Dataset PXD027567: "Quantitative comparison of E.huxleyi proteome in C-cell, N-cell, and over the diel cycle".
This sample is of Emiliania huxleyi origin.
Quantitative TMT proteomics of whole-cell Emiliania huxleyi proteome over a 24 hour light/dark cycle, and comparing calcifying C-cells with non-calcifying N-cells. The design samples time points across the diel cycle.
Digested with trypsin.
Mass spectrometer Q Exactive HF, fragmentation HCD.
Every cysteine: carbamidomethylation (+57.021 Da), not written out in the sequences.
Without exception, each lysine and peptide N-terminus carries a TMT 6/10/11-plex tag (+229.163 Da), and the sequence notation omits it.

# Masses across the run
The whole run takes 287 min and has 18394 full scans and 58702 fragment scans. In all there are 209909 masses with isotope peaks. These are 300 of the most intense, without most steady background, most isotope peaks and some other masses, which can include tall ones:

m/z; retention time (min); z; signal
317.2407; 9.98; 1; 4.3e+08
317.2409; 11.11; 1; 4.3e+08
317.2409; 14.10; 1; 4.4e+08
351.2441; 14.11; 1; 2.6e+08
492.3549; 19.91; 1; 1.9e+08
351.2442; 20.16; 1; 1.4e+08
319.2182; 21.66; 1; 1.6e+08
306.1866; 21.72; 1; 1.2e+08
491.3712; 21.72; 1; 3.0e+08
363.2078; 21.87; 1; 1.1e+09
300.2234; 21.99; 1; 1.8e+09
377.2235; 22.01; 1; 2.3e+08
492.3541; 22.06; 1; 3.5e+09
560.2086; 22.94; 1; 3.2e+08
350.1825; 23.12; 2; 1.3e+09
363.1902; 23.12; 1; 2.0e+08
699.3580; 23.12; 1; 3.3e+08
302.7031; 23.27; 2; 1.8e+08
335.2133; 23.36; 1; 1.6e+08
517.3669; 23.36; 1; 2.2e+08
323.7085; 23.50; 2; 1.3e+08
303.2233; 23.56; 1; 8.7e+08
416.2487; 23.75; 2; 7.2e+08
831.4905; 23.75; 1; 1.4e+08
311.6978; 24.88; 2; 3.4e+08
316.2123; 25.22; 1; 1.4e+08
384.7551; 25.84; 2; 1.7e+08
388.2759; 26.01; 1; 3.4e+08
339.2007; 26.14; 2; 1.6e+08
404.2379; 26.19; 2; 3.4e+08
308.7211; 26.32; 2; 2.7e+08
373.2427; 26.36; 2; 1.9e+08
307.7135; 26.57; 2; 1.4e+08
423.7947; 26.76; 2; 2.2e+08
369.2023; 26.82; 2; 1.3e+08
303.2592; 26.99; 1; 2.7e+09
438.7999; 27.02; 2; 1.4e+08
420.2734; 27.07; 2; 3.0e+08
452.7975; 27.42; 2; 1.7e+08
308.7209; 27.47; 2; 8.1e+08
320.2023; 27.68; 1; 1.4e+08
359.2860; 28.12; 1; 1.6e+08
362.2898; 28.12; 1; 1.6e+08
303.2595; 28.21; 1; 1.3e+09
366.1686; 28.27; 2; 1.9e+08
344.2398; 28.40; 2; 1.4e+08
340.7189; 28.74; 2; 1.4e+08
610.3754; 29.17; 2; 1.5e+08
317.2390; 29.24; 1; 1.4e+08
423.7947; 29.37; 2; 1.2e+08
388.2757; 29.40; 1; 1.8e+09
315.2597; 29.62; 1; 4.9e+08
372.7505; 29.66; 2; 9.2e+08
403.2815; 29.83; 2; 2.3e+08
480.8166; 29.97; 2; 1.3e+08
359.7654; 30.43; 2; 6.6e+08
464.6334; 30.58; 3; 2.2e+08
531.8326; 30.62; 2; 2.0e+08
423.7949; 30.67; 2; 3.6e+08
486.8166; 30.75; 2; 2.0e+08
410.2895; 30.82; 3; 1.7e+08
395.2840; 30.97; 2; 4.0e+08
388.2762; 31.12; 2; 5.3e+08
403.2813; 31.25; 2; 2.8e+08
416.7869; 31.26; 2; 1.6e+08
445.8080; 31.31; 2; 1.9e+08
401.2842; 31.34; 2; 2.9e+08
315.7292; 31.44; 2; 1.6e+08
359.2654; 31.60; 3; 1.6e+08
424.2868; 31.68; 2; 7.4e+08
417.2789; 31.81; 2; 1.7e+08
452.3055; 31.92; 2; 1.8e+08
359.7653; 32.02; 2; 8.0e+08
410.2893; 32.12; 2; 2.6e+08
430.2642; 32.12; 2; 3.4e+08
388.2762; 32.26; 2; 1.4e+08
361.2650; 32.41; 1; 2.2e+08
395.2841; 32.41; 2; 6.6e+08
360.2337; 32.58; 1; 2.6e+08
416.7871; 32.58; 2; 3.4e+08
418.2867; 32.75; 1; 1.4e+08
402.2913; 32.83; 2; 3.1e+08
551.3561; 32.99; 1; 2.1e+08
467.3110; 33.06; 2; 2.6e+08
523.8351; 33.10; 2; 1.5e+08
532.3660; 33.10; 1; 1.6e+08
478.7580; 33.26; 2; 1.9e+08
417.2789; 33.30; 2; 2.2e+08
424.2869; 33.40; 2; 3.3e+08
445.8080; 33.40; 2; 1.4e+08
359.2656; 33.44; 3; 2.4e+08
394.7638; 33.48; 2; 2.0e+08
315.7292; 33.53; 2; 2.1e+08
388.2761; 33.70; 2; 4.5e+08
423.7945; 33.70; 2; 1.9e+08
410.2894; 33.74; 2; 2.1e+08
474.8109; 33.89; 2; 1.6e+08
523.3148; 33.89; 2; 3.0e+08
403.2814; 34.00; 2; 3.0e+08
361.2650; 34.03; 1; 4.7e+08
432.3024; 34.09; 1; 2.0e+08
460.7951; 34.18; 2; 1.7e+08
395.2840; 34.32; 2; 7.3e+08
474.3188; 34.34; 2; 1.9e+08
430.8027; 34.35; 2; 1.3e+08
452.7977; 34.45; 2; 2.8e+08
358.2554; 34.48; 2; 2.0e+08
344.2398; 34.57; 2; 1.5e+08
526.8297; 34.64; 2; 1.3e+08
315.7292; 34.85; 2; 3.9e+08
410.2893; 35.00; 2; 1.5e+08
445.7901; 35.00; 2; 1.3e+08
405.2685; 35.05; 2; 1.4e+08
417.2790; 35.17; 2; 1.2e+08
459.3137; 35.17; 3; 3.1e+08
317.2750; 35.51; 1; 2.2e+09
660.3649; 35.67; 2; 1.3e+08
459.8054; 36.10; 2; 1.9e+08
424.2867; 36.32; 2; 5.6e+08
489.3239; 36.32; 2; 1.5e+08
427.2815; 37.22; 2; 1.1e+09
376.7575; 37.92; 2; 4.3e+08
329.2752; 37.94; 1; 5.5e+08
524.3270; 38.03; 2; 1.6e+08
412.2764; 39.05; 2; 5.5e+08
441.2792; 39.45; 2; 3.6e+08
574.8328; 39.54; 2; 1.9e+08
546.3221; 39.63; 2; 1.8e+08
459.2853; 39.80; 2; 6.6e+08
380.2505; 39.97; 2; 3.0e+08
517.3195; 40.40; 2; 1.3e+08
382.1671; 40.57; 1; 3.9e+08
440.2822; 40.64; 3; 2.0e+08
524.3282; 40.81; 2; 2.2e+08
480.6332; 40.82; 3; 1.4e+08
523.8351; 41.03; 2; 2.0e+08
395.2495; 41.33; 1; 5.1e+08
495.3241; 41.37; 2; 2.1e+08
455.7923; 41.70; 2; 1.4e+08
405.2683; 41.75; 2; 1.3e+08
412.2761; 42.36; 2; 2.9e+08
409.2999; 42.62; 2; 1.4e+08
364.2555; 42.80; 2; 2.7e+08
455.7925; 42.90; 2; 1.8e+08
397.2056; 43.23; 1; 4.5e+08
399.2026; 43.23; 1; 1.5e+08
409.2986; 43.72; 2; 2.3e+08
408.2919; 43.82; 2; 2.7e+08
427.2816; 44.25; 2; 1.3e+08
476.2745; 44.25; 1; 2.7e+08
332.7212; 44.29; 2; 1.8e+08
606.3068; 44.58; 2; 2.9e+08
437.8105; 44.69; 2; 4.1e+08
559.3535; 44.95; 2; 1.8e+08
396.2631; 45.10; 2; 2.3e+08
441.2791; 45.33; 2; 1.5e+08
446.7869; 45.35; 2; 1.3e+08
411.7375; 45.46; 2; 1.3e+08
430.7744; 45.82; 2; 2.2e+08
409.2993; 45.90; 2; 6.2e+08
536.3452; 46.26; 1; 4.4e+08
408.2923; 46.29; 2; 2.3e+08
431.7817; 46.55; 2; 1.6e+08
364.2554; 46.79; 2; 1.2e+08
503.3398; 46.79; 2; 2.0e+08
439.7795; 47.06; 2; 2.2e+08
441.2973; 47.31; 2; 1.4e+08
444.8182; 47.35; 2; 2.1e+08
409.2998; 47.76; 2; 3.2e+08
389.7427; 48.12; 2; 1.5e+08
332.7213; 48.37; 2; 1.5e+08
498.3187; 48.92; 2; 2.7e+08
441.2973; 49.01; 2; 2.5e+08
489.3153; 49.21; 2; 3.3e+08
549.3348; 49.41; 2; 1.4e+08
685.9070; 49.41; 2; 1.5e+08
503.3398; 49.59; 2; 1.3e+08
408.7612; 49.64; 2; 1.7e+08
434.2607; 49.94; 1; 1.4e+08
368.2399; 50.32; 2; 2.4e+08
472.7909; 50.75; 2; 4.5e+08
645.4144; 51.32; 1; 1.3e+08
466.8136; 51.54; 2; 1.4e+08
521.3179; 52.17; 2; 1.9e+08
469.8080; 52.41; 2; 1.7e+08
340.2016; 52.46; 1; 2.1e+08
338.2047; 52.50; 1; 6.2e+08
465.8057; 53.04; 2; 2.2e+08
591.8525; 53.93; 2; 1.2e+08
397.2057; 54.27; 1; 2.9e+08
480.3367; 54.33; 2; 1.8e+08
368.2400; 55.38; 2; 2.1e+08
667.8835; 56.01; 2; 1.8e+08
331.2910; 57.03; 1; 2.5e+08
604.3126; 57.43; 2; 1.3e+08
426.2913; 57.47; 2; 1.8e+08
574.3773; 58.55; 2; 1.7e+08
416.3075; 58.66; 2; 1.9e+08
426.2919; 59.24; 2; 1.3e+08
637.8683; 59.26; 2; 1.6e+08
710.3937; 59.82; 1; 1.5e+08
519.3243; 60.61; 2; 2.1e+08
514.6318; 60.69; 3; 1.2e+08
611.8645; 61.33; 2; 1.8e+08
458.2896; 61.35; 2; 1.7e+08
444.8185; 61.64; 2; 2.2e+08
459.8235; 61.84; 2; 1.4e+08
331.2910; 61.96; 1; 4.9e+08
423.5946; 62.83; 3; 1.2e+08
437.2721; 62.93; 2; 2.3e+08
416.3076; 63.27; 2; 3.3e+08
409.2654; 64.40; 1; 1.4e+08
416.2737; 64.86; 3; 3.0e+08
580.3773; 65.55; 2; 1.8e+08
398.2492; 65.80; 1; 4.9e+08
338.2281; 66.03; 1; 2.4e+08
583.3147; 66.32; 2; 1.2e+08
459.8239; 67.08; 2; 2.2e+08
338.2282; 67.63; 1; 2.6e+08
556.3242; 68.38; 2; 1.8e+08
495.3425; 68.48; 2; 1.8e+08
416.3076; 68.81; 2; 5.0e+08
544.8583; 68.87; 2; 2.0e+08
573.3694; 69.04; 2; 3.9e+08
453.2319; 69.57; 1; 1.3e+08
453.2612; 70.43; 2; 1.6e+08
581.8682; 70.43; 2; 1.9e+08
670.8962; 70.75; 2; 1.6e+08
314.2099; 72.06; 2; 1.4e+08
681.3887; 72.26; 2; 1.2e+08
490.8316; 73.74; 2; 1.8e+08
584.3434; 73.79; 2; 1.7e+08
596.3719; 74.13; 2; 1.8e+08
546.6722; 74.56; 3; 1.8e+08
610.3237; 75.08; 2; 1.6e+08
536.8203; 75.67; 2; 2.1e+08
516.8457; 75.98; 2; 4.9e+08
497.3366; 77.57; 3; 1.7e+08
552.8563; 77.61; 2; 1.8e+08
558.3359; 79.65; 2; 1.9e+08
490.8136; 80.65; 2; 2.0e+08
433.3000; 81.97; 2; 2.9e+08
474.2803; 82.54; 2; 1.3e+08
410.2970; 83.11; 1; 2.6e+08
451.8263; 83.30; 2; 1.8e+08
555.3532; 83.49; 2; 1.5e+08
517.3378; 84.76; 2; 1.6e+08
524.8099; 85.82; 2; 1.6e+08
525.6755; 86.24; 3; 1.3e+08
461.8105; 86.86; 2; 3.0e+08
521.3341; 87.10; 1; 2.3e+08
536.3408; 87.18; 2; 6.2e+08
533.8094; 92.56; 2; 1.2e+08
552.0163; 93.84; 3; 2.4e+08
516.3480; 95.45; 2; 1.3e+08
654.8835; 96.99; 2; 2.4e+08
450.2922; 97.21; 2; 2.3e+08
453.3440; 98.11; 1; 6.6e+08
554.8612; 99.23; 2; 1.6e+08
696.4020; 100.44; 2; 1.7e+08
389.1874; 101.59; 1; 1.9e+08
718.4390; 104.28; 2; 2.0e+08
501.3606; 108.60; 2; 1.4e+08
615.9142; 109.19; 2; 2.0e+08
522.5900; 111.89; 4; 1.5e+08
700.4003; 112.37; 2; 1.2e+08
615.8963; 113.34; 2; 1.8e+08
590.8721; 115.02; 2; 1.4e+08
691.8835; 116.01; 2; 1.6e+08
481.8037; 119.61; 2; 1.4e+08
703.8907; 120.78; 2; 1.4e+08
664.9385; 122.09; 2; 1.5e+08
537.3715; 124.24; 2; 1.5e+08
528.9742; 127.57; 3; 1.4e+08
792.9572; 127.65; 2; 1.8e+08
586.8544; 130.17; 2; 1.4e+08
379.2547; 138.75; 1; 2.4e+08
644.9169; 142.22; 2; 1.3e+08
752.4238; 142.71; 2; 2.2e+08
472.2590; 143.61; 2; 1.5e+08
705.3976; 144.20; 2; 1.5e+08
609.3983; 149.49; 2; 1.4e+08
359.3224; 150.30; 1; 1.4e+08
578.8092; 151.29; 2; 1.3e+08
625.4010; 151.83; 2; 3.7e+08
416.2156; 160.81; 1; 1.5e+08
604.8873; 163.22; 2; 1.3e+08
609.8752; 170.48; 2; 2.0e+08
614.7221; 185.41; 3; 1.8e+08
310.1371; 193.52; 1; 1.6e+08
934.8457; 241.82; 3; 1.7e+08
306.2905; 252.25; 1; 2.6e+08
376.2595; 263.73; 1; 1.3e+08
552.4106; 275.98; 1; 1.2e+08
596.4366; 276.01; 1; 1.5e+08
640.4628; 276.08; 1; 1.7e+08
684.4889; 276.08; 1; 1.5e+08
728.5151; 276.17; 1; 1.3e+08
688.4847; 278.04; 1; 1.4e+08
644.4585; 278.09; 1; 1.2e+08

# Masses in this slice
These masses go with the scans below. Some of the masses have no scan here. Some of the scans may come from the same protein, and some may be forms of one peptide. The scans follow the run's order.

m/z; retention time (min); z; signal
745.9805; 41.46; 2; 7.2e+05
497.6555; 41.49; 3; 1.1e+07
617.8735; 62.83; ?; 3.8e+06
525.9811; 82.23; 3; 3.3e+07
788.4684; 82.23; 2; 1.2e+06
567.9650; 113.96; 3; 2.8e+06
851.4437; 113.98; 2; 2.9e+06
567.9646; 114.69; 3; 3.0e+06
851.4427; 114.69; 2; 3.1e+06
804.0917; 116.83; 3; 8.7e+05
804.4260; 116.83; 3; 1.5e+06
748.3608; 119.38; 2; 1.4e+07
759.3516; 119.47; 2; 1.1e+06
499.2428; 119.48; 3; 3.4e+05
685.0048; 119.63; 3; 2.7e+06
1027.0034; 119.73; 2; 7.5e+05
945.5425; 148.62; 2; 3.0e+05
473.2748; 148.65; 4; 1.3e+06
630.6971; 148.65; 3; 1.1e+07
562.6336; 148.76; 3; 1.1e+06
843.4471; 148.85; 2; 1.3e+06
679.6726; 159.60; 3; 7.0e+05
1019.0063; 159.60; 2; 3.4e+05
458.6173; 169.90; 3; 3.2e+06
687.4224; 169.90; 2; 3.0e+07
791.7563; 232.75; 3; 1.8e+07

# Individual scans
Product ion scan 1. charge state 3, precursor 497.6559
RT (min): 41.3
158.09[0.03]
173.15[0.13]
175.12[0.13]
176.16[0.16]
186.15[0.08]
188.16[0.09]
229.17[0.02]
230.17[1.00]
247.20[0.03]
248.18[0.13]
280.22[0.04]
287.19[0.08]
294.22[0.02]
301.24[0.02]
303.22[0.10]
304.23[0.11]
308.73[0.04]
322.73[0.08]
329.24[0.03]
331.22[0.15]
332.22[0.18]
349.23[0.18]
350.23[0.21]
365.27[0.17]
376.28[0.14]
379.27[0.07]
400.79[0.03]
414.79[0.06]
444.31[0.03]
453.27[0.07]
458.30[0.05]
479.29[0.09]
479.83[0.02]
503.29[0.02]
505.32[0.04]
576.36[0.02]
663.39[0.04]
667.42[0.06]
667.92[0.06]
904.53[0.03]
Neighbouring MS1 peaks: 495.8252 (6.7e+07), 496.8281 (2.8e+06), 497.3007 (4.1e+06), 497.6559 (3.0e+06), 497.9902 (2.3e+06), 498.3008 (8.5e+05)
Possible sequences:
#1 KGLASAEK - 0.90
From: Elongation factor Ts, mitochondrial (EMIHUDRAFT_439791, R1FWF4)
Peak identities: intact tag (230.17), y(1) (376.28), b(2)++ (322.73), b(3)++ (379.27), b(4)++ (414.79), b(5)++ (458.30), y(2) (505.32), y(4) (663.39), y(7) (904.53), b(1)++ (294.22), y(3) (576.36)

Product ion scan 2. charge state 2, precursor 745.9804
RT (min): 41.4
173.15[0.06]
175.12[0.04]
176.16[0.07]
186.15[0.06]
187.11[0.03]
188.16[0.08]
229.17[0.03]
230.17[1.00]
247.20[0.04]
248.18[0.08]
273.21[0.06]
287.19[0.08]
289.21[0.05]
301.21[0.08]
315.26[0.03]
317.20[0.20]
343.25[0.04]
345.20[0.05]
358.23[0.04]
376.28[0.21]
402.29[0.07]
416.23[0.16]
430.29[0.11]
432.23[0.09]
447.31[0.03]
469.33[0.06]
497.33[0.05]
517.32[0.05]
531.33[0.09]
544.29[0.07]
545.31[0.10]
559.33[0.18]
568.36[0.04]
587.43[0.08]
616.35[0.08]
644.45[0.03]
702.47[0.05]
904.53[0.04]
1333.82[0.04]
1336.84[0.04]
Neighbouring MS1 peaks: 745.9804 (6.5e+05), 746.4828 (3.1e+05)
Possible sequences:
#1 KGLASAEK - 0.90
From: Elongation factor Ts, mitochondrial (EMIHUDRAFT_439791, R1FWF4)
Peak identities: intact tag (230.17), y(1) (376.28), y(3)-NH3 (559.33), b(1) (587.43), y(7) (904.53), b(2) (644.45)

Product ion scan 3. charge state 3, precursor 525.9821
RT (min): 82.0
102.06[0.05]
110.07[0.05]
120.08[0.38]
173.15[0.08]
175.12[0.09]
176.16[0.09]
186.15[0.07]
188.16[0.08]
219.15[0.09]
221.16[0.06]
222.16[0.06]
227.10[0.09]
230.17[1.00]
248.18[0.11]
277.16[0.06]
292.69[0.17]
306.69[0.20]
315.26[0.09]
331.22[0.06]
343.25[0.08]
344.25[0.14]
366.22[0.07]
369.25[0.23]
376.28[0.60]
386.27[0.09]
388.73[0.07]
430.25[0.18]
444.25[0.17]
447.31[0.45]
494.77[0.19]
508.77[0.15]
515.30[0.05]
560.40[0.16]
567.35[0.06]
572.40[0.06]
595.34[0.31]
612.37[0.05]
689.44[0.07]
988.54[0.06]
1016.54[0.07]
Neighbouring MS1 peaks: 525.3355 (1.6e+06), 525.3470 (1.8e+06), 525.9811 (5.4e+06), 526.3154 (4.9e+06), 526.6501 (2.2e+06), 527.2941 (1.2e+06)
Possible sequences:
#1 RPEFQELAK - 0.99
From: Elongation factor Ts, mitochondrial (EMIHUDRAFT_439791, R1FWF4)
Peak identities: intact tag (230.17), y(1) (376.28), y(2) (447.31), imm(F) (120.08), b(3)-NH3 (595.34), b(3)++ (306.69), b(5)++ (444.25), y(3) (560.40), b(6)++ (508.77), internal-PE (227.10), b(1) (386.27), b(6) (1016.54), y(4) (689.44), a(6) (988.54), imm(E) (102.06), b(3) (612.37)

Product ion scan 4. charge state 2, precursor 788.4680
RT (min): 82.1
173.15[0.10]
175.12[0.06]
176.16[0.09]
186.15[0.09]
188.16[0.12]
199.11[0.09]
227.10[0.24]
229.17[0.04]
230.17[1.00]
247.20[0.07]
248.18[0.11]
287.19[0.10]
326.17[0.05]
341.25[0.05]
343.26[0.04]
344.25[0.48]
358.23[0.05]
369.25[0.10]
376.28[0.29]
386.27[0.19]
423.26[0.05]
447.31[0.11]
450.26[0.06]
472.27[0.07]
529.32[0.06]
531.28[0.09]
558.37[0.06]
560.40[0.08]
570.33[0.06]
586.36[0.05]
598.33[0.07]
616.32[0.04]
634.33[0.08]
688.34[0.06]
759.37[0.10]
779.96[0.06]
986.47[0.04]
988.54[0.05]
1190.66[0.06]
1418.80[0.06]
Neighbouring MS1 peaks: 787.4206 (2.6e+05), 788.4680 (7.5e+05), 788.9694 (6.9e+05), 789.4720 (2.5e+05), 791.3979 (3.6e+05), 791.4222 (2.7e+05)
Same neutral mass as scan 3, at another charge and at about the same time. Shared peaks include that scan's b(1), y(1), y(2) and y(3).
Possible sequences:
#1 RPEFQELAK - 0.99
From: Elongation factor Ts, mitochondrial (EMIHUDRAFT_439791, R1FWF4)
Peak identities: intact tag (230.17), y(1) (376.28), b(1) (386.27), y(2) (447.31), y(3) (560.40), y(8) (1190.66), p-NH3++ (779.96)

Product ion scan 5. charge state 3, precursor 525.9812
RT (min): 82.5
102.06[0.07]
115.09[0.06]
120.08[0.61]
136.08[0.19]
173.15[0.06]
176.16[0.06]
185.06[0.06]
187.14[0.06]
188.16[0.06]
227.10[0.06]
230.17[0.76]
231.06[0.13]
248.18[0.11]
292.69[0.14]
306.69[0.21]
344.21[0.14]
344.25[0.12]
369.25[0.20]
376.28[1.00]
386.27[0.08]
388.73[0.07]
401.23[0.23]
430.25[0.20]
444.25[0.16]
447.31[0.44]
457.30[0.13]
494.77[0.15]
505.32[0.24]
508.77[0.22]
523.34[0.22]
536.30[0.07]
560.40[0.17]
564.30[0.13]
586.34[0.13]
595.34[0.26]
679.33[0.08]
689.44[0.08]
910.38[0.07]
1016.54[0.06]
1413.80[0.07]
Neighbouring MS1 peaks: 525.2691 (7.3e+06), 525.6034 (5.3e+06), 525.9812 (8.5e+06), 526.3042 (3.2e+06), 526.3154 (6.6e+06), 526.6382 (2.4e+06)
Same neutral mass as scan 4, in a different charge state and at about the same time. The peaks in common include that scan's b(1), y(1), y(2) and y(3).
Possible sequences:
#1 RPEFQELAK - 0.99
From: Elongation factor Ts, mitochondrial (EMIHUDRAFT_439791, R1FWF4)
Peak identities: y(1) (376.28), intact tag (230.17), imm(F) (120.08), y(2) (447.31), b(3)-NH3 (595.34), b(6)++ (508.77), b(3)++ (306.69), y(3) (560.40), b(5)++ (444.25), b(1) (386.27), y(4) (689.44), imm(E) (102.06), b(6) (1016.54), internal-PE (227.10)

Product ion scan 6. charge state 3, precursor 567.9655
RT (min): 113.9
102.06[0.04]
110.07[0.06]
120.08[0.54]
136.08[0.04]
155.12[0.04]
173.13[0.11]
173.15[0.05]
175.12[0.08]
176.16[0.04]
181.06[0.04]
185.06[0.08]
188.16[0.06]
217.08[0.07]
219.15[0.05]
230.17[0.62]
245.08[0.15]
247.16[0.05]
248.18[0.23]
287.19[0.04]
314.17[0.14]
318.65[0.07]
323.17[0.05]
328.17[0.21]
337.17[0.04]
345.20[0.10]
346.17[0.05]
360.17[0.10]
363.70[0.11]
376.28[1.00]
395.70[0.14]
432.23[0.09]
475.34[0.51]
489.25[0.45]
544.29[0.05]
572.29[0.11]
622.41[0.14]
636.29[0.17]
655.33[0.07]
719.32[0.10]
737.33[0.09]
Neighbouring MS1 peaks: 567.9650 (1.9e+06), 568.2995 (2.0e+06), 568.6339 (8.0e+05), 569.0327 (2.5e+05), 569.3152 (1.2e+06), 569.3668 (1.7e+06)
Possible sequences:
#1 DSGM[Oxidation]TVDEFVK - 0.99
From: Elongation factor Ts, mitochondrial (EMIHUDRAFT_439791, R1FWF4)
Peak identities: y(1) (376.28), intact tag (230.17), imm(F) (120.08), y(2) (475.34), b(3) (489.25), b(4) (636.29), internal-DE (245.08), y(3) (622.41), b(4)-CH4SO (572.29), b(5)-H2O (719.32), b(1) (345.20), b(5) (737.33), b(2) (432.23), internal-DE-CO (217.08), imm(E) (102.06)

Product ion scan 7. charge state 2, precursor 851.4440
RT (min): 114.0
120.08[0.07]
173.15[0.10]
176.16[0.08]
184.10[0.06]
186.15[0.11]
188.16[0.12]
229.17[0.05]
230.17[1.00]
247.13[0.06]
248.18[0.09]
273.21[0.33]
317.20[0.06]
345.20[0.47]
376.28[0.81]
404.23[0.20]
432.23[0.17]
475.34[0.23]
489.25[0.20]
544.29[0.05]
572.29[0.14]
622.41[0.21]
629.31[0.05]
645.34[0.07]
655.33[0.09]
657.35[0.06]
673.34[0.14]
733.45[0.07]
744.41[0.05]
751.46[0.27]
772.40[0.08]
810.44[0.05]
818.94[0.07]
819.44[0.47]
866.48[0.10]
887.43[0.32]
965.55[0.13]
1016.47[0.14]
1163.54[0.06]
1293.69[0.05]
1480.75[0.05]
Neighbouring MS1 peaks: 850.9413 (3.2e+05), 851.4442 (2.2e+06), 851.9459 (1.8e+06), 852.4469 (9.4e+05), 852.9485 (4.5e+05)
Same neutral mass as scan 6, in a different charge state and at about the same time. Shared peaks include scan 6's b(1), b(2), b(3), y(1), y(2) and y(3).
Possible sequences:
#1 DSGM[Oxidation]TVDEFVK - 0.99
From: Elongation factor Ts, mitochondrial (EMIHUDRAFT_439791, R1FWF4)
Peak identities: intact tag (230.17), y(1) (376.28), b(1) (345.20), p-CH4SO++ (819.44), b(7)-CH4SO (887.43), y(4) (751.46), y(2) (475.34), y(3) (622.41), b(3) (489.25), a(2) (404.23), b(2) (432.23), b(4)-CH4SO (572.29), b(5)-CH4SO (673.34), b(8)-CH4SO (1016.47), y(6) (965.55), y(5) (866.48), b(6)-CH4SO (772.40), y(4)-H2O (733.45), imm(F) (120.08), a(1) (317.20), b(9)-CH4SO (1163.54), y(10)-CH4SO (1293.69)

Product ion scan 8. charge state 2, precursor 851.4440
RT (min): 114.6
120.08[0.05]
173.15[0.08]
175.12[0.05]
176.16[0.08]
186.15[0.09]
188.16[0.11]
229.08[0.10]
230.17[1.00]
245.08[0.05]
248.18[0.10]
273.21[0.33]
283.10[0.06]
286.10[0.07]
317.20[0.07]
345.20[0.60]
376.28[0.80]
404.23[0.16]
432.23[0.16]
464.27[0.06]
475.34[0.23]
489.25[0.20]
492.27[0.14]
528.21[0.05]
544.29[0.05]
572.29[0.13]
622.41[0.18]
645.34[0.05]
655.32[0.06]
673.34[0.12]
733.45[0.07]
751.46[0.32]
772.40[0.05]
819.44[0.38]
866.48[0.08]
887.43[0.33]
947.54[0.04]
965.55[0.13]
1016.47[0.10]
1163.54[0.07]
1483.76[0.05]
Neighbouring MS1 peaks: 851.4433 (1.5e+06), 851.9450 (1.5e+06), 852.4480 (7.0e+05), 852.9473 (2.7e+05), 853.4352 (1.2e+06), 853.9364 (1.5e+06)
Same precursor as scan 7. The peaks in common include scan 7's b(2), b(3), y(1), y(2), y(3), y(4), y(5) and y(6).
Possible sequences:
#1 DSGM[Oxidation]TVDEFVK - 0.99
From: Elongation factor Ts, mitochondrial (EMIHUDRAFT_439791, R1FWF4)
Peak identities: intact tag (230.17), y(1) (376.28), b(1) (345.20), p-CH4SO++ (819.44), b(7)-CH4SO (887.43), y(4) (751.46), y(2) (475.34), b(3) (489.25), y(3) (622.41), b(2) (432.23), a(2) (404.23), y(6) (965.55), b(4)-CH4SO (572.29), b(5)-CH4SO (673.34), b(8)-CH4SO (1016.47), y(5) (866.48), b(9)-CH4SO (1163.54), y(4)-H2O (733.45), a(1) (317.20), b(6)-CH4SO (772.40), imm(F) (120.08), internal-DE (245.08), y(6)-H2O (947.54)

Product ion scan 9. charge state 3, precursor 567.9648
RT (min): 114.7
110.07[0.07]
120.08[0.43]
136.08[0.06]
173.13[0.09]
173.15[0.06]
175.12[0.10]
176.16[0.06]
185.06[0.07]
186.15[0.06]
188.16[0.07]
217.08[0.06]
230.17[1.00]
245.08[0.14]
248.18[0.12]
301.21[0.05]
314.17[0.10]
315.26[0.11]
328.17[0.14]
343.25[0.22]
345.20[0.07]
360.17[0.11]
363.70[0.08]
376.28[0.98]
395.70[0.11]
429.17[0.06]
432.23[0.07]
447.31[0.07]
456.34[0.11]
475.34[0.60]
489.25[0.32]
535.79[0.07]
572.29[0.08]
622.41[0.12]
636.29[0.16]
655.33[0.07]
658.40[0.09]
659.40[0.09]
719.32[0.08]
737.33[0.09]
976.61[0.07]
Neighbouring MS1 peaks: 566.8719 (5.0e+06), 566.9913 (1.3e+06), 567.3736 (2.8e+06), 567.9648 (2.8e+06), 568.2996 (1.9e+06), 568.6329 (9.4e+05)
The same neutral mass as scan 7, in a different charge state. Shared peaks include that scan's b(1), b(2), b(3), y(1), y(2) and y(3).
Possible sequences:
#1 DSGM[Oxidation]TVDEFVK - 0.99
From: Elongation factor Ts, mitochondrial (EMIHUDRAFT_439791, R1FWF4)
Peak identities: intact tag (230.17), y(1) (376.28), y(2) (475.34), imm(F) (120.08), b(3) (489.25), b(4) (636.29), internal-DE (245.08), y(3) (622.41), b(5) (737.33), b(4)-CH4SO (572.29), b(5)-H2O (719.32), b(1) (345.20), b(2) (432.23), internal-DE-CO (217.08)

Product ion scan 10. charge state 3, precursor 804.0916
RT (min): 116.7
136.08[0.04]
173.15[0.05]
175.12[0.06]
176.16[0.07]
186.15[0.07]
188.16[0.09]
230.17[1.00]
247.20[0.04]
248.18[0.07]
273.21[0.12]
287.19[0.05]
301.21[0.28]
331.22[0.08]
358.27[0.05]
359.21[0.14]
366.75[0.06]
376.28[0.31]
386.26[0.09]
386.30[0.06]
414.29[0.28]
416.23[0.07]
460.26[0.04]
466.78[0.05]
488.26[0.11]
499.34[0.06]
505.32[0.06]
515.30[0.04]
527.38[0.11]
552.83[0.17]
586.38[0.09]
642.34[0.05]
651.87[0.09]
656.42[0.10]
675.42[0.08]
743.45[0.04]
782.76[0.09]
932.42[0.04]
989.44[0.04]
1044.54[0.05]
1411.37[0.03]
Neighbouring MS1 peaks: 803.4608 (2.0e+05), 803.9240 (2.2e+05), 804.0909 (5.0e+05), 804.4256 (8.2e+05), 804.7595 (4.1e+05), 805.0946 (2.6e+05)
Possible sequences:
#1 ALIESEGDM[Oxidation]DAATESLRK - 0.99
From: Elongation factor Ts, mitochondrial (EMIHUDRAFT_439791, R1FWF4)
Peak identities: intact tag (230.17), y(1) (376.28), b(2) (414.29), b(1) (301.21), y(8)++ (552.83), a(1) (273.21), b(3) (527.38), b(4) (656.42), p-CH4SO+++ (782.76), a(2) (386.30), y(4)++ (366.75), b(8) (1044.54), y(1)-H2O (358.27), b(5) (743.45)

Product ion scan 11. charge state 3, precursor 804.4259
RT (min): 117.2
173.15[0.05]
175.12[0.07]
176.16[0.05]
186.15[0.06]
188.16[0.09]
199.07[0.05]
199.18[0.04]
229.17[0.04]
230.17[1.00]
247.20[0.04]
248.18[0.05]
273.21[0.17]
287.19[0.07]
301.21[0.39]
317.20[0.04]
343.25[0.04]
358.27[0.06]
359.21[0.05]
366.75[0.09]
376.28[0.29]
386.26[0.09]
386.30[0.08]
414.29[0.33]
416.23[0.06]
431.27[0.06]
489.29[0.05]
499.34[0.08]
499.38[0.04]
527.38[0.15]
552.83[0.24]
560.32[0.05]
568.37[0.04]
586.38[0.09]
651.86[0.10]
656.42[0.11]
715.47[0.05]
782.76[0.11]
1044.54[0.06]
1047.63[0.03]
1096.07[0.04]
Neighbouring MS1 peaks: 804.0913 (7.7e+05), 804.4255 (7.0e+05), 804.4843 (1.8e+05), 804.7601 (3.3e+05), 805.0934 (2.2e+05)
Possible sequences:
#1 ALIESEGDM[Oxidation]DAATESLRK selected as M+1 - 0.99
From: Elongation factor Ts, mitochondrial (EMIHUDRAFT_439791, R1FWF4)
Peak identities: intact tag (230.17), b(1) (301.21), b(2) (414.29), y(1) (376.28), y(8)++ (552.83), a(1) (273.21), b(3) (527.38), p-CH4SO+++ (782.76), b(4) (656.42), y(4)++ (366.75), a(2) (386.30), y(5)++ (431.27), b(8) (1044.54), y(1)-H2O (358.27), y(4)-NH3 (715.47), a(3) (499.38)

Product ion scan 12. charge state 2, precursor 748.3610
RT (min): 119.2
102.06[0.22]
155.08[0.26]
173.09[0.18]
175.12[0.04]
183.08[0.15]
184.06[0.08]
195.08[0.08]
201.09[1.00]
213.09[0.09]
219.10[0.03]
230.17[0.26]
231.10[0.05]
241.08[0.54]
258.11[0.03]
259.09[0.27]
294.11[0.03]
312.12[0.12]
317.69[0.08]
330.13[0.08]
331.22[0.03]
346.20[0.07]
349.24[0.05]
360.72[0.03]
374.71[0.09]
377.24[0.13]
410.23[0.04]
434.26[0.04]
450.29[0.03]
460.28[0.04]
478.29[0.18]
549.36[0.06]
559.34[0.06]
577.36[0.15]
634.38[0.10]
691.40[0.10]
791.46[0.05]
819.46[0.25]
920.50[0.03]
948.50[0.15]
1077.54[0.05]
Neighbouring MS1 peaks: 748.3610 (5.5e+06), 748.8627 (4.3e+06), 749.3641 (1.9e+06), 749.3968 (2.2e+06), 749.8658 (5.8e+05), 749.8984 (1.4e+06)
Possible sequences:
#1 FTVGGGAEEAEEA - 0.99
From: Elongation factor Ts, mitochondrial (EMIHUDRAFT_439791, R1FWF4)
Peak identities: y(2)-H2O (201.09), internal-EE-H2O (241.08), internal-EE (259.09), intact tag (230.17), b(7) (819.46), imm(E) (102.06), b(2) (478.29), b(8) (948.50), b(3) (577.36), b(1) (377.24), b(5) (691.40), b(4) (634.38), y(3)-H2O (330.13), b(3)-H2O (559.34), a(3) (549.36), a(1) (349.24), b(9) (1077.54), internal-EE-CO (231.10), a(7) (791.46), b(2)-H2O (460.28), a(2) (450.29), internal-GAE (258.11), y(2) (219.10), a(8) (920.50)

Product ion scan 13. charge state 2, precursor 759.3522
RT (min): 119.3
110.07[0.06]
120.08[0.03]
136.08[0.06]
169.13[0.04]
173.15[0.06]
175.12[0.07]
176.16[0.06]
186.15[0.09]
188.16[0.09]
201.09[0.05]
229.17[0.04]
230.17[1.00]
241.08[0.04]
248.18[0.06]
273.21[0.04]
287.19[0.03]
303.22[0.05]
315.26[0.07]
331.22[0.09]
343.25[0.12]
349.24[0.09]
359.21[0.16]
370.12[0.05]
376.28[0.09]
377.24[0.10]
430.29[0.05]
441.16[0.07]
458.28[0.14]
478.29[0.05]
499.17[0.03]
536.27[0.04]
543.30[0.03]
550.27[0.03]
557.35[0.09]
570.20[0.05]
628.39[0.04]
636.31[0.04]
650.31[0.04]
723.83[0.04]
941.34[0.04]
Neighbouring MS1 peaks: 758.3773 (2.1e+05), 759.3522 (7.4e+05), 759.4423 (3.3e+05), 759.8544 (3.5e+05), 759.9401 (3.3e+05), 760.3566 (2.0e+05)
Against scan 12, the neutral mass is about 21.98 Da heavier. The peaks in common include that scan's b(1) and b(2). Moved by the same mass: that scan's y(2) to 241.08.
Possible sequences:
#1 FTVGGGAEEAEEA, carrying a sodium ion in place of a proton (+21.982 Da) at an undetermined site - 0.75
From: Elongation factor Ts, mitochondrial (EMIHUDRAFT_439791, R1FWF4), if the peptide is right
Peak identities: intact tag (230.17), b(1) (377.24), a(1) (349.24), y(4) (441.16), b(2) (478.29), y(3) (370.12), y(5) (570.20), y(10) (941.34), y(2) (241.08), imm(F) (120.08)

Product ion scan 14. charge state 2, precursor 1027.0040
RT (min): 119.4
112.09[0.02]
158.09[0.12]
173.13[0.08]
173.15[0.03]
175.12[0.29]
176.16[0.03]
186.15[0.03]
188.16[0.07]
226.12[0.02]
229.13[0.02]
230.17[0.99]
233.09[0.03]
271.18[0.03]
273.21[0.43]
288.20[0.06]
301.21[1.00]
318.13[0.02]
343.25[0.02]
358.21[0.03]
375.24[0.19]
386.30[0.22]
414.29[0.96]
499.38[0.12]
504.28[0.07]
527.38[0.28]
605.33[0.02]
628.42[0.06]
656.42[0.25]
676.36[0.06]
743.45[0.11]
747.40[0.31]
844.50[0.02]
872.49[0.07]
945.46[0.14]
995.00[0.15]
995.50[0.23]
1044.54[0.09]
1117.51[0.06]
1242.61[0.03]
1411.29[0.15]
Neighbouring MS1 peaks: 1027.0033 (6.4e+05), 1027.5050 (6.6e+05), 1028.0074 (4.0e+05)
Compared with scan 10, the neutral mass is about 357.26 Da lighter. Recurring here: that scan's b(1), b(2), b(3), b(4), b(5) and b(8).
Possible sequences:
#1 ALIESEGDM[Oxidation]DAATESLR - 0.99
From: Elongation factor Ts, mitochondrial (EMIHUDRAFT_439791, R1FWF4)
Peak identities: b(1) (301.21), intact tag (230.17), b(2) (414.29), a(1) (273.21), y(7) (747.40), y(1) (175.12), b(3) (527.38), b(4) (656.42), p-CH4SO++ 13C (995.50), a(2) (386.30), y(3) (375.24), p-CH4SO++ (995.00), y(9)-CH4SO (945.46), y(1)-NH3 (158.09), a(3) (499.38), b(5) (743.45), b(8) (1044.54), b(6) (872.49), y(4) (504.28), y(11)-CH4SO (1117.51), y(2) (288.20), y(6) (676.36), a(4) (628.42), y(2)-NH3 (271.18), b(10)-CH4SO (1242.61), y(3)-NH3 (358.21), y(5) (605.33), imm(R-NH3) (112.09), internal-TES (318.13), a(6) (844.50)

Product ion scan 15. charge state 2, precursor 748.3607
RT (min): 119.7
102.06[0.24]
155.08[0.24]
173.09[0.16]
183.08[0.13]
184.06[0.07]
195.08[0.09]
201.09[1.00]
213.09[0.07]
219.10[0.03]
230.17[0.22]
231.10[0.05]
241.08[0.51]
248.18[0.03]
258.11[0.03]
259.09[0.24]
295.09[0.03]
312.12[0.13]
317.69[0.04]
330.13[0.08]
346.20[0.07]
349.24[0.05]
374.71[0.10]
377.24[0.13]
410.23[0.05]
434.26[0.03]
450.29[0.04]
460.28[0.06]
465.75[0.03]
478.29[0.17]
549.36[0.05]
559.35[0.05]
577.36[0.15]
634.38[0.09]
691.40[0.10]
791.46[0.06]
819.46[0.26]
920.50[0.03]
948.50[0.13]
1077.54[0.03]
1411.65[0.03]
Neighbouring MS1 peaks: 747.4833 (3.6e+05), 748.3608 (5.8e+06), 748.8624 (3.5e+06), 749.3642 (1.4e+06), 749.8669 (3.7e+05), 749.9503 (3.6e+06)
The same precursor as scan 12. The peaks in common include scan 12's b(2), b(3), b(4), b(5), b(7), b(8), b(9) and y(2).
Possible sequences:
#1 FTVGGGAEEAEEA - 0.99
From: Elongation factor Ts, mitochondrial (EMIHUDRAFT_439791, R1FWF4)
Peak identities: y(2)-H2O (201.09), internal-EE-H2O (241.08), b(7) (819.46), imm(E) (102.06), internal-EE (259.09), intact tag (230.17), b(2) (478.29), b(3) (577.36), b(8) (948.50), b(1) (377.24), b(5) (691.40), b(4) (634.38), y(3)-H2O (330.13), b(2)-H2O (460.28), a(7) (791.46), b(3)-H2O (559.35), internal-EE-CO (231.10), a(1) (349.24), a(3) (549.36), a(2) (450.29), b(9) (1077.54), y(2) (219.10), internal-GAE (258.11), a(8) (920.50)

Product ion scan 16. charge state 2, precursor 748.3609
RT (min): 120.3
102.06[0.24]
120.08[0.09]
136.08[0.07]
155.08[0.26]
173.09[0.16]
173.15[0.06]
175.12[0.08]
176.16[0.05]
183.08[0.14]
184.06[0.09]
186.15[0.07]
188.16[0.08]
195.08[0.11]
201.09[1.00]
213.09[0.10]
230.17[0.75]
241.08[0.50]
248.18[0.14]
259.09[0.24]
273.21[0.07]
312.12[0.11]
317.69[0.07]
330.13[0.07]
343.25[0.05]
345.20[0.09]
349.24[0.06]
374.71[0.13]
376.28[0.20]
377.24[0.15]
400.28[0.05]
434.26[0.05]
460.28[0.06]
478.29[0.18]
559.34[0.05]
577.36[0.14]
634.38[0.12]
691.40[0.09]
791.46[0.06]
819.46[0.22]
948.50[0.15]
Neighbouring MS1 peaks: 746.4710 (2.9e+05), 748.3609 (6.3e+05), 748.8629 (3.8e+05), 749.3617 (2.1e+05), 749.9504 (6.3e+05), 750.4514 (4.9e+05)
Same precursor as scan 12. Recurring here: that scan's b(1), b(2), b(3), b(4), b(5), b(7) and b(8).
Possible sequences:
#1 FTVGGGAEEAEEA - 0.95
From: Elongation factor Ts, mitochondrial (EMIHUDRAFT_439791, R1FWF4)
Peak identities: y(2)-H2O (201.09), intact tag (230.17), imm(E) (102.06), b(7) (819.46), b(2) (478.29), b(8) (948.50), b(1) (377.24), b(3) (577.36), b(4) (634.38), b(5) (691.40), imm(F) (120.08), y(3)-H2O (330.13), a(1) (349.24), b(2)-H2O (460.28), a(7) (791.46), b(3)-H2O (559.34)

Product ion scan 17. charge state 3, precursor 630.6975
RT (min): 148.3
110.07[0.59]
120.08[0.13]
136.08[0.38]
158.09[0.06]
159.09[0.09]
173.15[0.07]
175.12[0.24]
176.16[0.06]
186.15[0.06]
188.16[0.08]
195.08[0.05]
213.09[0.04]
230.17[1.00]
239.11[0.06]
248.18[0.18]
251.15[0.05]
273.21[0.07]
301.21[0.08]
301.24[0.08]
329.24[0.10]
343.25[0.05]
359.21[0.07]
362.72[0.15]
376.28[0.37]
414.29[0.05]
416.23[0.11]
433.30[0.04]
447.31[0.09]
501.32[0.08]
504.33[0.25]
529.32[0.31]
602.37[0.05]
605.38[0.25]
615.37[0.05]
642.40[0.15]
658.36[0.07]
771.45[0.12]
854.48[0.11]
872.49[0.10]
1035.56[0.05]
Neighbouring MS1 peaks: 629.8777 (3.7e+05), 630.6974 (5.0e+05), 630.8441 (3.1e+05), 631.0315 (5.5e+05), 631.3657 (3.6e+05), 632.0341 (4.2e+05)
Possible sequences:
#1 EGIIETYIHTGAK - 0.99
From: Elongation factor Ts, mitochondrial (EMIHUDRAFT_439791, R1FWF4)
Peak identities: intact tag (230.17), imm(H) (110.07), imm(Y) (136.08), y(1) (376.28), b(3) (529.32), y(4) (605.38), y(3) (504.33), y(5)-H2O++ (362.72), b(4) (642.40), b(5) (771.45), b(6)-H2O (854.48), b(2) (416.23), b(6) (872.49), y(2) (447.31), a(3) (501.32), b(1) (359.21), internal-HT (239.11), b(7) (1035.56), internal-IH (251.15)

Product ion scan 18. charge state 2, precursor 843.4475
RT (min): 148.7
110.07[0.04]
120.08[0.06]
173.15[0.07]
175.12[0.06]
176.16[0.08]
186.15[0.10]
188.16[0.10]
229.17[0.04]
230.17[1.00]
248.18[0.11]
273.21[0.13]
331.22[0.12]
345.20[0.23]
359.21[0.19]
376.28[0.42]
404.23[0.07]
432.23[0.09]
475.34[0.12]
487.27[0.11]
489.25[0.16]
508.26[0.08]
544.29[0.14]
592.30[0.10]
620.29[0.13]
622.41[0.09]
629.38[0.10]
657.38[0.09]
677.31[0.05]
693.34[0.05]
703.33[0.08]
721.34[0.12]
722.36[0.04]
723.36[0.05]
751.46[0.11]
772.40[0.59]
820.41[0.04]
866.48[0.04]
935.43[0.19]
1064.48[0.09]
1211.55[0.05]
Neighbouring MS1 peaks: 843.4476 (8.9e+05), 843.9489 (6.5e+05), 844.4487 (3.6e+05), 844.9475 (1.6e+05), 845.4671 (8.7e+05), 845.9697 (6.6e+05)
Relative to scan 9, this peptide measures about 15.99 Da lighter. The peaks in common include that scan's b(1), b(2), b(3), y(1), y(2) and y(3). Moved by the same mass: scan 9's b(4) to 620.29, b(5) to 721.34.
Possible sequences:
#1 DSGMTVDEFVK - 0.99
From: Elongation factor Ts, mitochondrial (EMIHUDRAFT_439791, R1FWF4)
Peak identities: intact tag (230.17), y(1) (376.28), b(1) (345.20), b(7) (935.43), b(3) (489.25), b(4) (620.29), y(2) (475.34), b(5) (721.34), y(4) (751.46), a(4) (592.30), b(2) (432.23), b(8) (1064.48), y(3) (622.41), b(5)-H2O (703.33), a(2) (404.23), imm(F) (120.08), a(5) (693.34), b(9) (1211.55), y(5) (866.48), b(6) (820.41)

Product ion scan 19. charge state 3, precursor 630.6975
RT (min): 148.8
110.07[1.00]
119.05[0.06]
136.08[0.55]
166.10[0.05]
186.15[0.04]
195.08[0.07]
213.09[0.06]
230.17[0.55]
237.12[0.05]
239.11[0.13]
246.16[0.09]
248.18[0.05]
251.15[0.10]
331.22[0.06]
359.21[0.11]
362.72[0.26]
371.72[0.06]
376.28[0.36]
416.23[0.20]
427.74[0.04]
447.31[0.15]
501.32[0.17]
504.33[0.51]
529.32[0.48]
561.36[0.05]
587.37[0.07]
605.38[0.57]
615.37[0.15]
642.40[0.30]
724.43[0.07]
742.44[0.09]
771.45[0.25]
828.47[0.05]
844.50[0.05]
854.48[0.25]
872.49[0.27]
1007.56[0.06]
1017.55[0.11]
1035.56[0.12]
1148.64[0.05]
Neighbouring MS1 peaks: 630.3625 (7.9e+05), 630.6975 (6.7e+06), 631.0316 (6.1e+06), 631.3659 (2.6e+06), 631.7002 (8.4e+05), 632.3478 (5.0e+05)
The same precursor as scan 17. Shared peaks include that scan's b(4), b(5), b(6), b(7), y(1), y(2), y(3) and y(4).
Possible sequences:
#1 EGIIETYIHTGAK - 0.99
From: Elongation factor Ts, mitochondrial (EMIHUDRAFT_439791, R1FWF4)
Peak identities: imm(H) (110.07), y(4) (605.38), imm(Y) (136.08), intact tag (230.17), y(3) (504.33), b(3) (529.32), y(1) (376.28), b(4) (642.40), b(6) (872.49), y(5)-H2O++ (362.72), b(5) (771.45), b(6)-H2O (854.48), b(2) (416.23), a(3) (501.32), y(2) (447.31), internal-HT (239.11), b(7) (1035.56), b(7)-H2O (1017.55), b(1) (359.21), internal-IH (251.15), y(5) (742.44), y(5)-H2O (724.43), y(4)-H2O (587.37), a(7) (1007.56), y(5)++ (371.72), a(1) (331.22), b(8) (1148.64), a(6) (844.50)

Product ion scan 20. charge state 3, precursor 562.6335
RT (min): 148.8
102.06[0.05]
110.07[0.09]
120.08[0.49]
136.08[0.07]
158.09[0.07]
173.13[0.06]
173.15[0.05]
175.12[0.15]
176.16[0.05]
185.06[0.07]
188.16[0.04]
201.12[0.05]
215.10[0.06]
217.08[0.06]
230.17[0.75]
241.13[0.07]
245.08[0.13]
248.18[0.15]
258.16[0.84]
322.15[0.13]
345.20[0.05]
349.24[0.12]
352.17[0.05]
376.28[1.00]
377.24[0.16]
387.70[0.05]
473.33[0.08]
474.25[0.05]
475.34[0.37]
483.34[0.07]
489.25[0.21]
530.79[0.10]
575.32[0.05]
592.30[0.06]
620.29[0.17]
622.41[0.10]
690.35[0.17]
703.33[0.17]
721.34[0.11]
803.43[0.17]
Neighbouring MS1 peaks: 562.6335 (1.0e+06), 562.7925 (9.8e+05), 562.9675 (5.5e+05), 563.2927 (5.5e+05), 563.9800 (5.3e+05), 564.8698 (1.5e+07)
The same neutral mass as scan 18, in a different charge state and at about the same time. Recurring here: that scan's b(1), b(3), b(4), b(5), y(1), y(2) and y(3).
Possible sequences:
#1 DSGMTVDEFVK - 0.99
From: Elongation factor Ts, mitochondrial (EMIHUDRAFT_439791, R1FWF4)
Peak identities: y(1) (376.28), intact tag (230.17), imm(F) (120.08), y(2) (475.34), b(3) (489.25), b(4) (620.29), b(5)-H2O (703.33), b(5) (721.34), y(3) (622.41), a(4) (592.30), b(1) (345.20), imm(E) (102.06)

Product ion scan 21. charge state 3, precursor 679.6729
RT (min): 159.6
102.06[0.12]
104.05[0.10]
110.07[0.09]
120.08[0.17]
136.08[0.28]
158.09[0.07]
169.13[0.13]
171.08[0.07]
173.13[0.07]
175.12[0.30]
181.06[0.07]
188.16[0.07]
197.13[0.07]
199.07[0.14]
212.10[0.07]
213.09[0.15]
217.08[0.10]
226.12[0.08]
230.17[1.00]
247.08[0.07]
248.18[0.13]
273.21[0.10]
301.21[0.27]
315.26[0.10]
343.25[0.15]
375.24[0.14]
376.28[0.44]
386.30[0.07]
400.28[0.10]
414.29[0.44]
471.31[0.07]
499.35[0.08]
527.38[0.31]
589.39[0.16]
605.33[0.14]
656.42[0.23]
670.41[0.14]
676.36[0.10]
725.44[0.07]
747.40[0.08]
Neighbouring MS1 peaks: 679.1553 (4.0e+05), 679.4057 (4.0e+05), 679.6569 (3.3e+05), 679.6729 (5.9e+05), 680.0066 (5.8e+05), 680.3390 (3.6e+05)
Compared with scan 14, the neutral mass is about 16.00 Da lighter. The peaks in common include that scan's b(2), b(3), b(4), y(1), y(3), y(5), y(6) and y(7).
Possible sequences:
#1 ALIESEGDMDAATESLR - 0.99
From: Elongation factor Ts, mitochondrial (EMIHUDRAFT_439791, R1FWF4)
Peak identities: intact tag (230.17), b(2) (414.29), b(3) (527.38), y(1) (175.12), b(1) (301.21), b(4) (656.42), y(5) (605.33), y(3) (375.24), imm(E) (102.06), y(6) (676.36), imm(M) (104.05), a(1) (273.21), y(7) (747.40), y(1)-NH3 (158.09), a(2) (386.30), b(5)-H2O (725.44)

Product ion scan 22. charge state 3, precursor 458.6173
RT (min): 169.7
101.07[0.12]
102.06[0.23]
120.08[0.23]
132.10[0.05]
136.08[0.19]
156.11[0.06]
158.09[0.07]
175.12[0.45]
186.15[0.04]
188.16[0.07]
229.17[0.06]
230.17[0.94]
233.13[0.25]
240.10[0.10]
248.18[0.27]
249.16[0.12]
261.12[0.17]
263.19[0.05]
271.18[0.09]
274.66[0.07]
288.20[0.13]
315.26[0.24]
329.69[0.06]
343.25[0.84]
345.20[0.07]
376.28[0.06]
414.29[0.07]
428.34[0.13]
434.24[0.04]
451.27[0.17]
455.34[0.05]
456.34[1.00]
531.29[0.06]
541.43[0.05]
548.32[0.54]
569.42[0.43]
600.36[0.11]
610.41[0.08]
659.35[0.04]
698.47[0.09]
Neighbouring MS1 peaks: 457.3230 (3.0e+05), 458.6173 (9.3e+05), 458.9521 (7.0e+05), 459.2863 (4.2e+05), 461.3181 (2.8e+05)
Possible sequences:
#1 LLLEQPYIR - 0.99
From: Elongation factor Ts, mitochondrial (EMIHUDRAFT_439791, R1FWF4)
Peak identities: b(2) (456.34), intact tag (230.17), b(1) (343.25), y(4) (548.32), y(1) (175.12), b(3) (569.42), internal-PY-CO (233.13), a(1) (315.26), imm(E) (102.06), imm(Y) (136.08), y(3) (451.27), internal-PY (261.12), y(2) (288.20), a(2) (428.34), imm(Q) (101.07), b(4) (698.47), y(2)-NH3 (271.18), y(4)++ (274.66), y(1)-NH3 (158.09), y(4)-NH3 (531.29), a(3) (541.43), y(5)-NH3 (659.35), y(3)-NH3 (434.24)

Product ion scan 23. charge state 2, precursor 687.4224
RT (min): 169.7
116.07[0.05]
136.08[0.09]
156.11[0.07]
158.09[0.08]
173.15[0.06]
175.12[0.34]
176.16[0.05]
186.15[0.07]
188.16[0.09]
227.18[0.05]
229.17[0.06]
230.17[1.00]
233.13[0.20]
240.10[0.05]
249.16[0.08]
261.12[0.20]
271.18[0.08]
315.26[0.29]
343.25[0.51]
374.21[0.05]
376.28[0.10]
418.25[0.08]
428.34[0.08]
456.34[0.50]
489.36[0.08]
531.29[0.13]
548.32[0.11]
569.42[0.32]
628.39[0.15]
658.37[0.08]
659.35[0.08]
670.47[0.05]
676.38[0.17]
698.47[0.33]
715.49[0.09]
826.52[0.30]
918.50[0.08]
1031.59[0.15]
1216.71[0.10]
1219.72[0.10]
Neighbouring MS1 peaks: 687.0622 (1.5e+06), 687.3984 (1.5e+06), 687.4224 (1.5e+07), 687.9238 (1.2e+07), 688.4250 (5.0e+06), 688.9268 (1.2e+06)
The same neutral mass as scan 22, in a different charge state and at about the same time. Recurring here: scan 22's b(1), b(2), b(3), b(4), y(1) and y(4).
Possible sequences:
#1 LLLEQPYIR - 0.99
From: Elongation factor Ts, mitochondrial (EMIHUDRAFT_439791, R1FWF4)
Peak identities: intact tag (230.17), b(1) (343.25), b(2) (456.34), y(1) (175.12), b(4) (698.47), b(3) (569.42), b(5) (826.52), a(1) (315.26), internal-PY (261.12), internal-PY-CO (233.13), y(5) (676.38), y(8) (1031.59), y(4)-NH3 (531.29), y(4) (548.32), imm(Y) (136.08), y(7) (918.50), y(2)-NH3 (271.18), y(1)-NH3 (158.09), y(5)-NH3 (659.35), a(2) (428.34), internal-PYI (374.21), a(4) (670.47), internal-LL (227.18)

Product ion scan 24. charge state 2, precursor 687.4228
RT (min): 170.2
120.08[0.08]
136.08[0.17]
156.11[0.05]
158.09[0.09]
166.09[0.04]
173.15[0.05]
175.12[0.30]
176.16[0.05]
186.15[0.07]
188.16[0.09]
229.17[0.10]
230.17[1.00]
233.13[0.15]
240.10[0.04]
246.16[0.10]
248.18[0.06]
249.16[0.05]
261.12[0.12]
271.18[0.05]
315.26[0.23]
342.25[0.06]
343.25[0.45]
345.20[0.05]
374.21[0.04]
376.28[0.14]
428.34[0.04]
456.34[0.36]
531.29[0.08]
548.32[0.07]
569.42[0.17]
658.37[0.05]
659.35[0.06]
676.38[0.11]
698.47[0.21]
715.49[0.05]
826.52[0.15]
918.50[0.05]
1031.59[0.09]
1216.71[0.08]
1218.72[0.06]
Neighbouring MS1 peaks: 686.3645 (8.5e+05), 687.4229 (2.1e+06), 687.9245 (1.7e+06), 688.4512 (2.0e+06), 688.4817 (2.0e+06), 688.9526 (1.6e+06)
The same precursor as scan 23. Shared peaks include scan 23's b(3), b(4), b(5), y(1), y(4), y(5), y(7) and y(8).
Possible sequences:
#1 LLLEQPYIR - 0.99
From: Elongation factor Ts, mitochondrial (EMIHUDRAFT_439791, R1FWF4)
Peak identities: intact tag (230.17), b(1) (343.25), b(2) (456.34), y(1) (175.12), a(1) (315.26), b(4) (698.47), imm(Y) (136.08), b(3) (569.42), b(5) (826.52), internal-PY-CO (233.13), internal-PY (261.12), y(5) (676.38), y(1)-NH3 (158.09), y(8) (1031.59), y(4)-NH3 (531.29), y(4) (548.32), y(5)-NH3 (659.35), y(7) (918.50), y(2)-NH3 (271.18), a(2) (428.34), internal-PYI (374.21)

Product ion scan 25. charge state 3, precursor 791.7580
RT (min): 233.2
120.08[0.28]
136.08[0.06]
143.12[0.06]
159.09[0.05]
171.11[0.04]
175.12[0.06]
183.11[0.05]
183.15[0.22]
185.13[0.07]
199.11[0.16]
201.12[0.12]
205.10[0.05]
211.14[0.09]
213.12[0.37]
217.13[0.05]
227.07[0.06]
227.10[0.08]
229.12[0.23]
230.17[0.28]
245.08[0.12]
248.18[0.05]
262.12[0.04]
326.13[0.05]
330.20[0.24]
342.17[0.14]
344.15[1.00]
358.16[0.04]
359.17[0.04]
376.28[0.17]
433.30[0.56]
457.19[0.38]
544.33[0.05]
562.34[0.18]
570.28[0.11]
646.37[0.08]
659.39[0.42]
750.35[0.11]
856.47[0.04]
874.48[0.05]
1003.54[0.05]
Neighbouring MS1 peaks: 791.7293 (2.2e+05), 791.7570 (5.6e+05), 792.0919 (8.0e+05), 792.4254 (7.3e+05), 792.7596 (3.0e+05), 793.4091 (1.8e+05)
Possible sequences: unknown

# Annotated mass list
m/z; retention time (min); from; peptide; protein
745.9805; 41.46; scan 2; KGLASAEK; Elongation factor Ts, mitochondrial (R1FWF4)
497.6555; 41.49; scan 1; KGLASAEK; Elongation factor Ts, mitochondrial (R1FWF4)
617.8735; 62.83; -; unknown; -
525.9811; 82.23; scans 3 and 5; RPEFQELAK; Elongation factor Ts, mitochondrial (R1FWF4)
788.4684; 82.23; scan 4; RPEFQELAK; Elongation factor Ts, mitochondrial (R1FWF4)
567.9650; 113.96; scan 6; DSGM[Oxidation]TVDEFVK; Elongation factor Ts, mitochondrial (R1FWF4)
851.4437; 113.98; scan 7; DSGM[Oxidation]TVDEFVK; Elongation factor Ts, mitochondrial (R1FWF4)
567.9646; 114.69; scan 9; DSGM[Oxidation]TVDEFVK; Elongation factor Ts, mitochondrial (R1FWF4)
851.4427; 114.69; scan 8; DSGM[Oxidation]TVDEFVK; Elongation factor Ts, mitochondrial (R1FWF4)
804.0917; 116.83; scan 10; ALIESEGDM[Oxidation]DAATESLRK; Elongation factor Ts, mitochondrial (R1FWF4)
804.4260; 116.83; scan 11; ALIESEGDM[Oxidation]DAATESLRK selected as M+1; Elongation factor Ts, mitochondrial (R1FWF4)
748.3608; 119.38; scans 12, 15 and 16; FTVGGGAEEAEEA; Elongation factor Ts, mitochondrial (R1FWF4)
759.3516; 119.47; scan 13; FTVGGGAEEAEEA and a sodium ion in place of a proton (+21.982 Da), position not fixed by the fragments (uncertain); Elongation factor Ts, mitochondrial (R1FWF4), if the peptide is right
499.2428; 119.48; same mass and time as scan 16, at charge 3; FTVGGGAEEAEEA; Elongation factor Ts, mitochondrial (R1FWF4)
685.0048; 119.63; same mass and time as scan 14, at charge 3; ALIESEGDM[Oxidation]DAATESLR; Elongation factor Ts, mitochondrial (R1FWF4)
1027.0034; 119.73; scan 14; ALIESEGDM[Oxidation]DAATESLR; Elongation factor Ts, mitochondrial (R1FWF4)
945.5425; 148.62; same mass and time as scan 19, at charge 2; EGIIETYIHTGAK; Elongation factor Ts, mitochondrial (R1FWF4)
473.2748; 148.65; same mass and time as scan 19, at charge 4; EGIIETYIHTGAK; Elongation factor Ts, mitochondrial (R1FWF4)
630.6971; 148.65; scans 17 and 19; EGIIETYIHTGAK; Elongation factor Ts, mitochondrial (R1FWF4)
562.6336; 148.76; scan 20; DSGMTVDEFVK; Elongation factor Ts, mitochondrial (R1FWF4)
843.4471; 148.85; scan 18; DSGMTVDEFVK; Elongation factor Ts, mitochondrial (R1FWF4)
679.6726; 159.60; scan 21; ALIESEGDMDAATESLR; Elongation factor Ts, mitochondrial (R1FWF4)
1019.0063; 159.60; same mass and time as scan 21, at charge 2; ALIESEGDMDAATESLR; Elongation factor Ts, mitochondrial (R1FWF4)
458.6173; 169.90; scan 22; LLLEQPYIR; Elongation factor Ts, mitochondrial (R1FWF4)
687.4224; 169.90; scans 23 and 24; LLLEQPYIR; Elongation factor Ts, mitochondrial (R1FWF4)
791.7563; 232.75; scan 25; unknown; -

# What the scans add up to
- Scans 1, 2, 3, 4, 5, 6, 7, 8, 9, 10, 11, 12, 14, 15, 16, 17, 18, 19, 20, 21, 22, 23 and 24: 8 peptides of Elongation factor Ts, mitochondrial (EMIHUDRAFT_439791, R1FWF4). These scans cover residues 61-86, 94-106, 123-131, 193-212 and 230-242 of its 242 residues. Scan 13 may belong here too.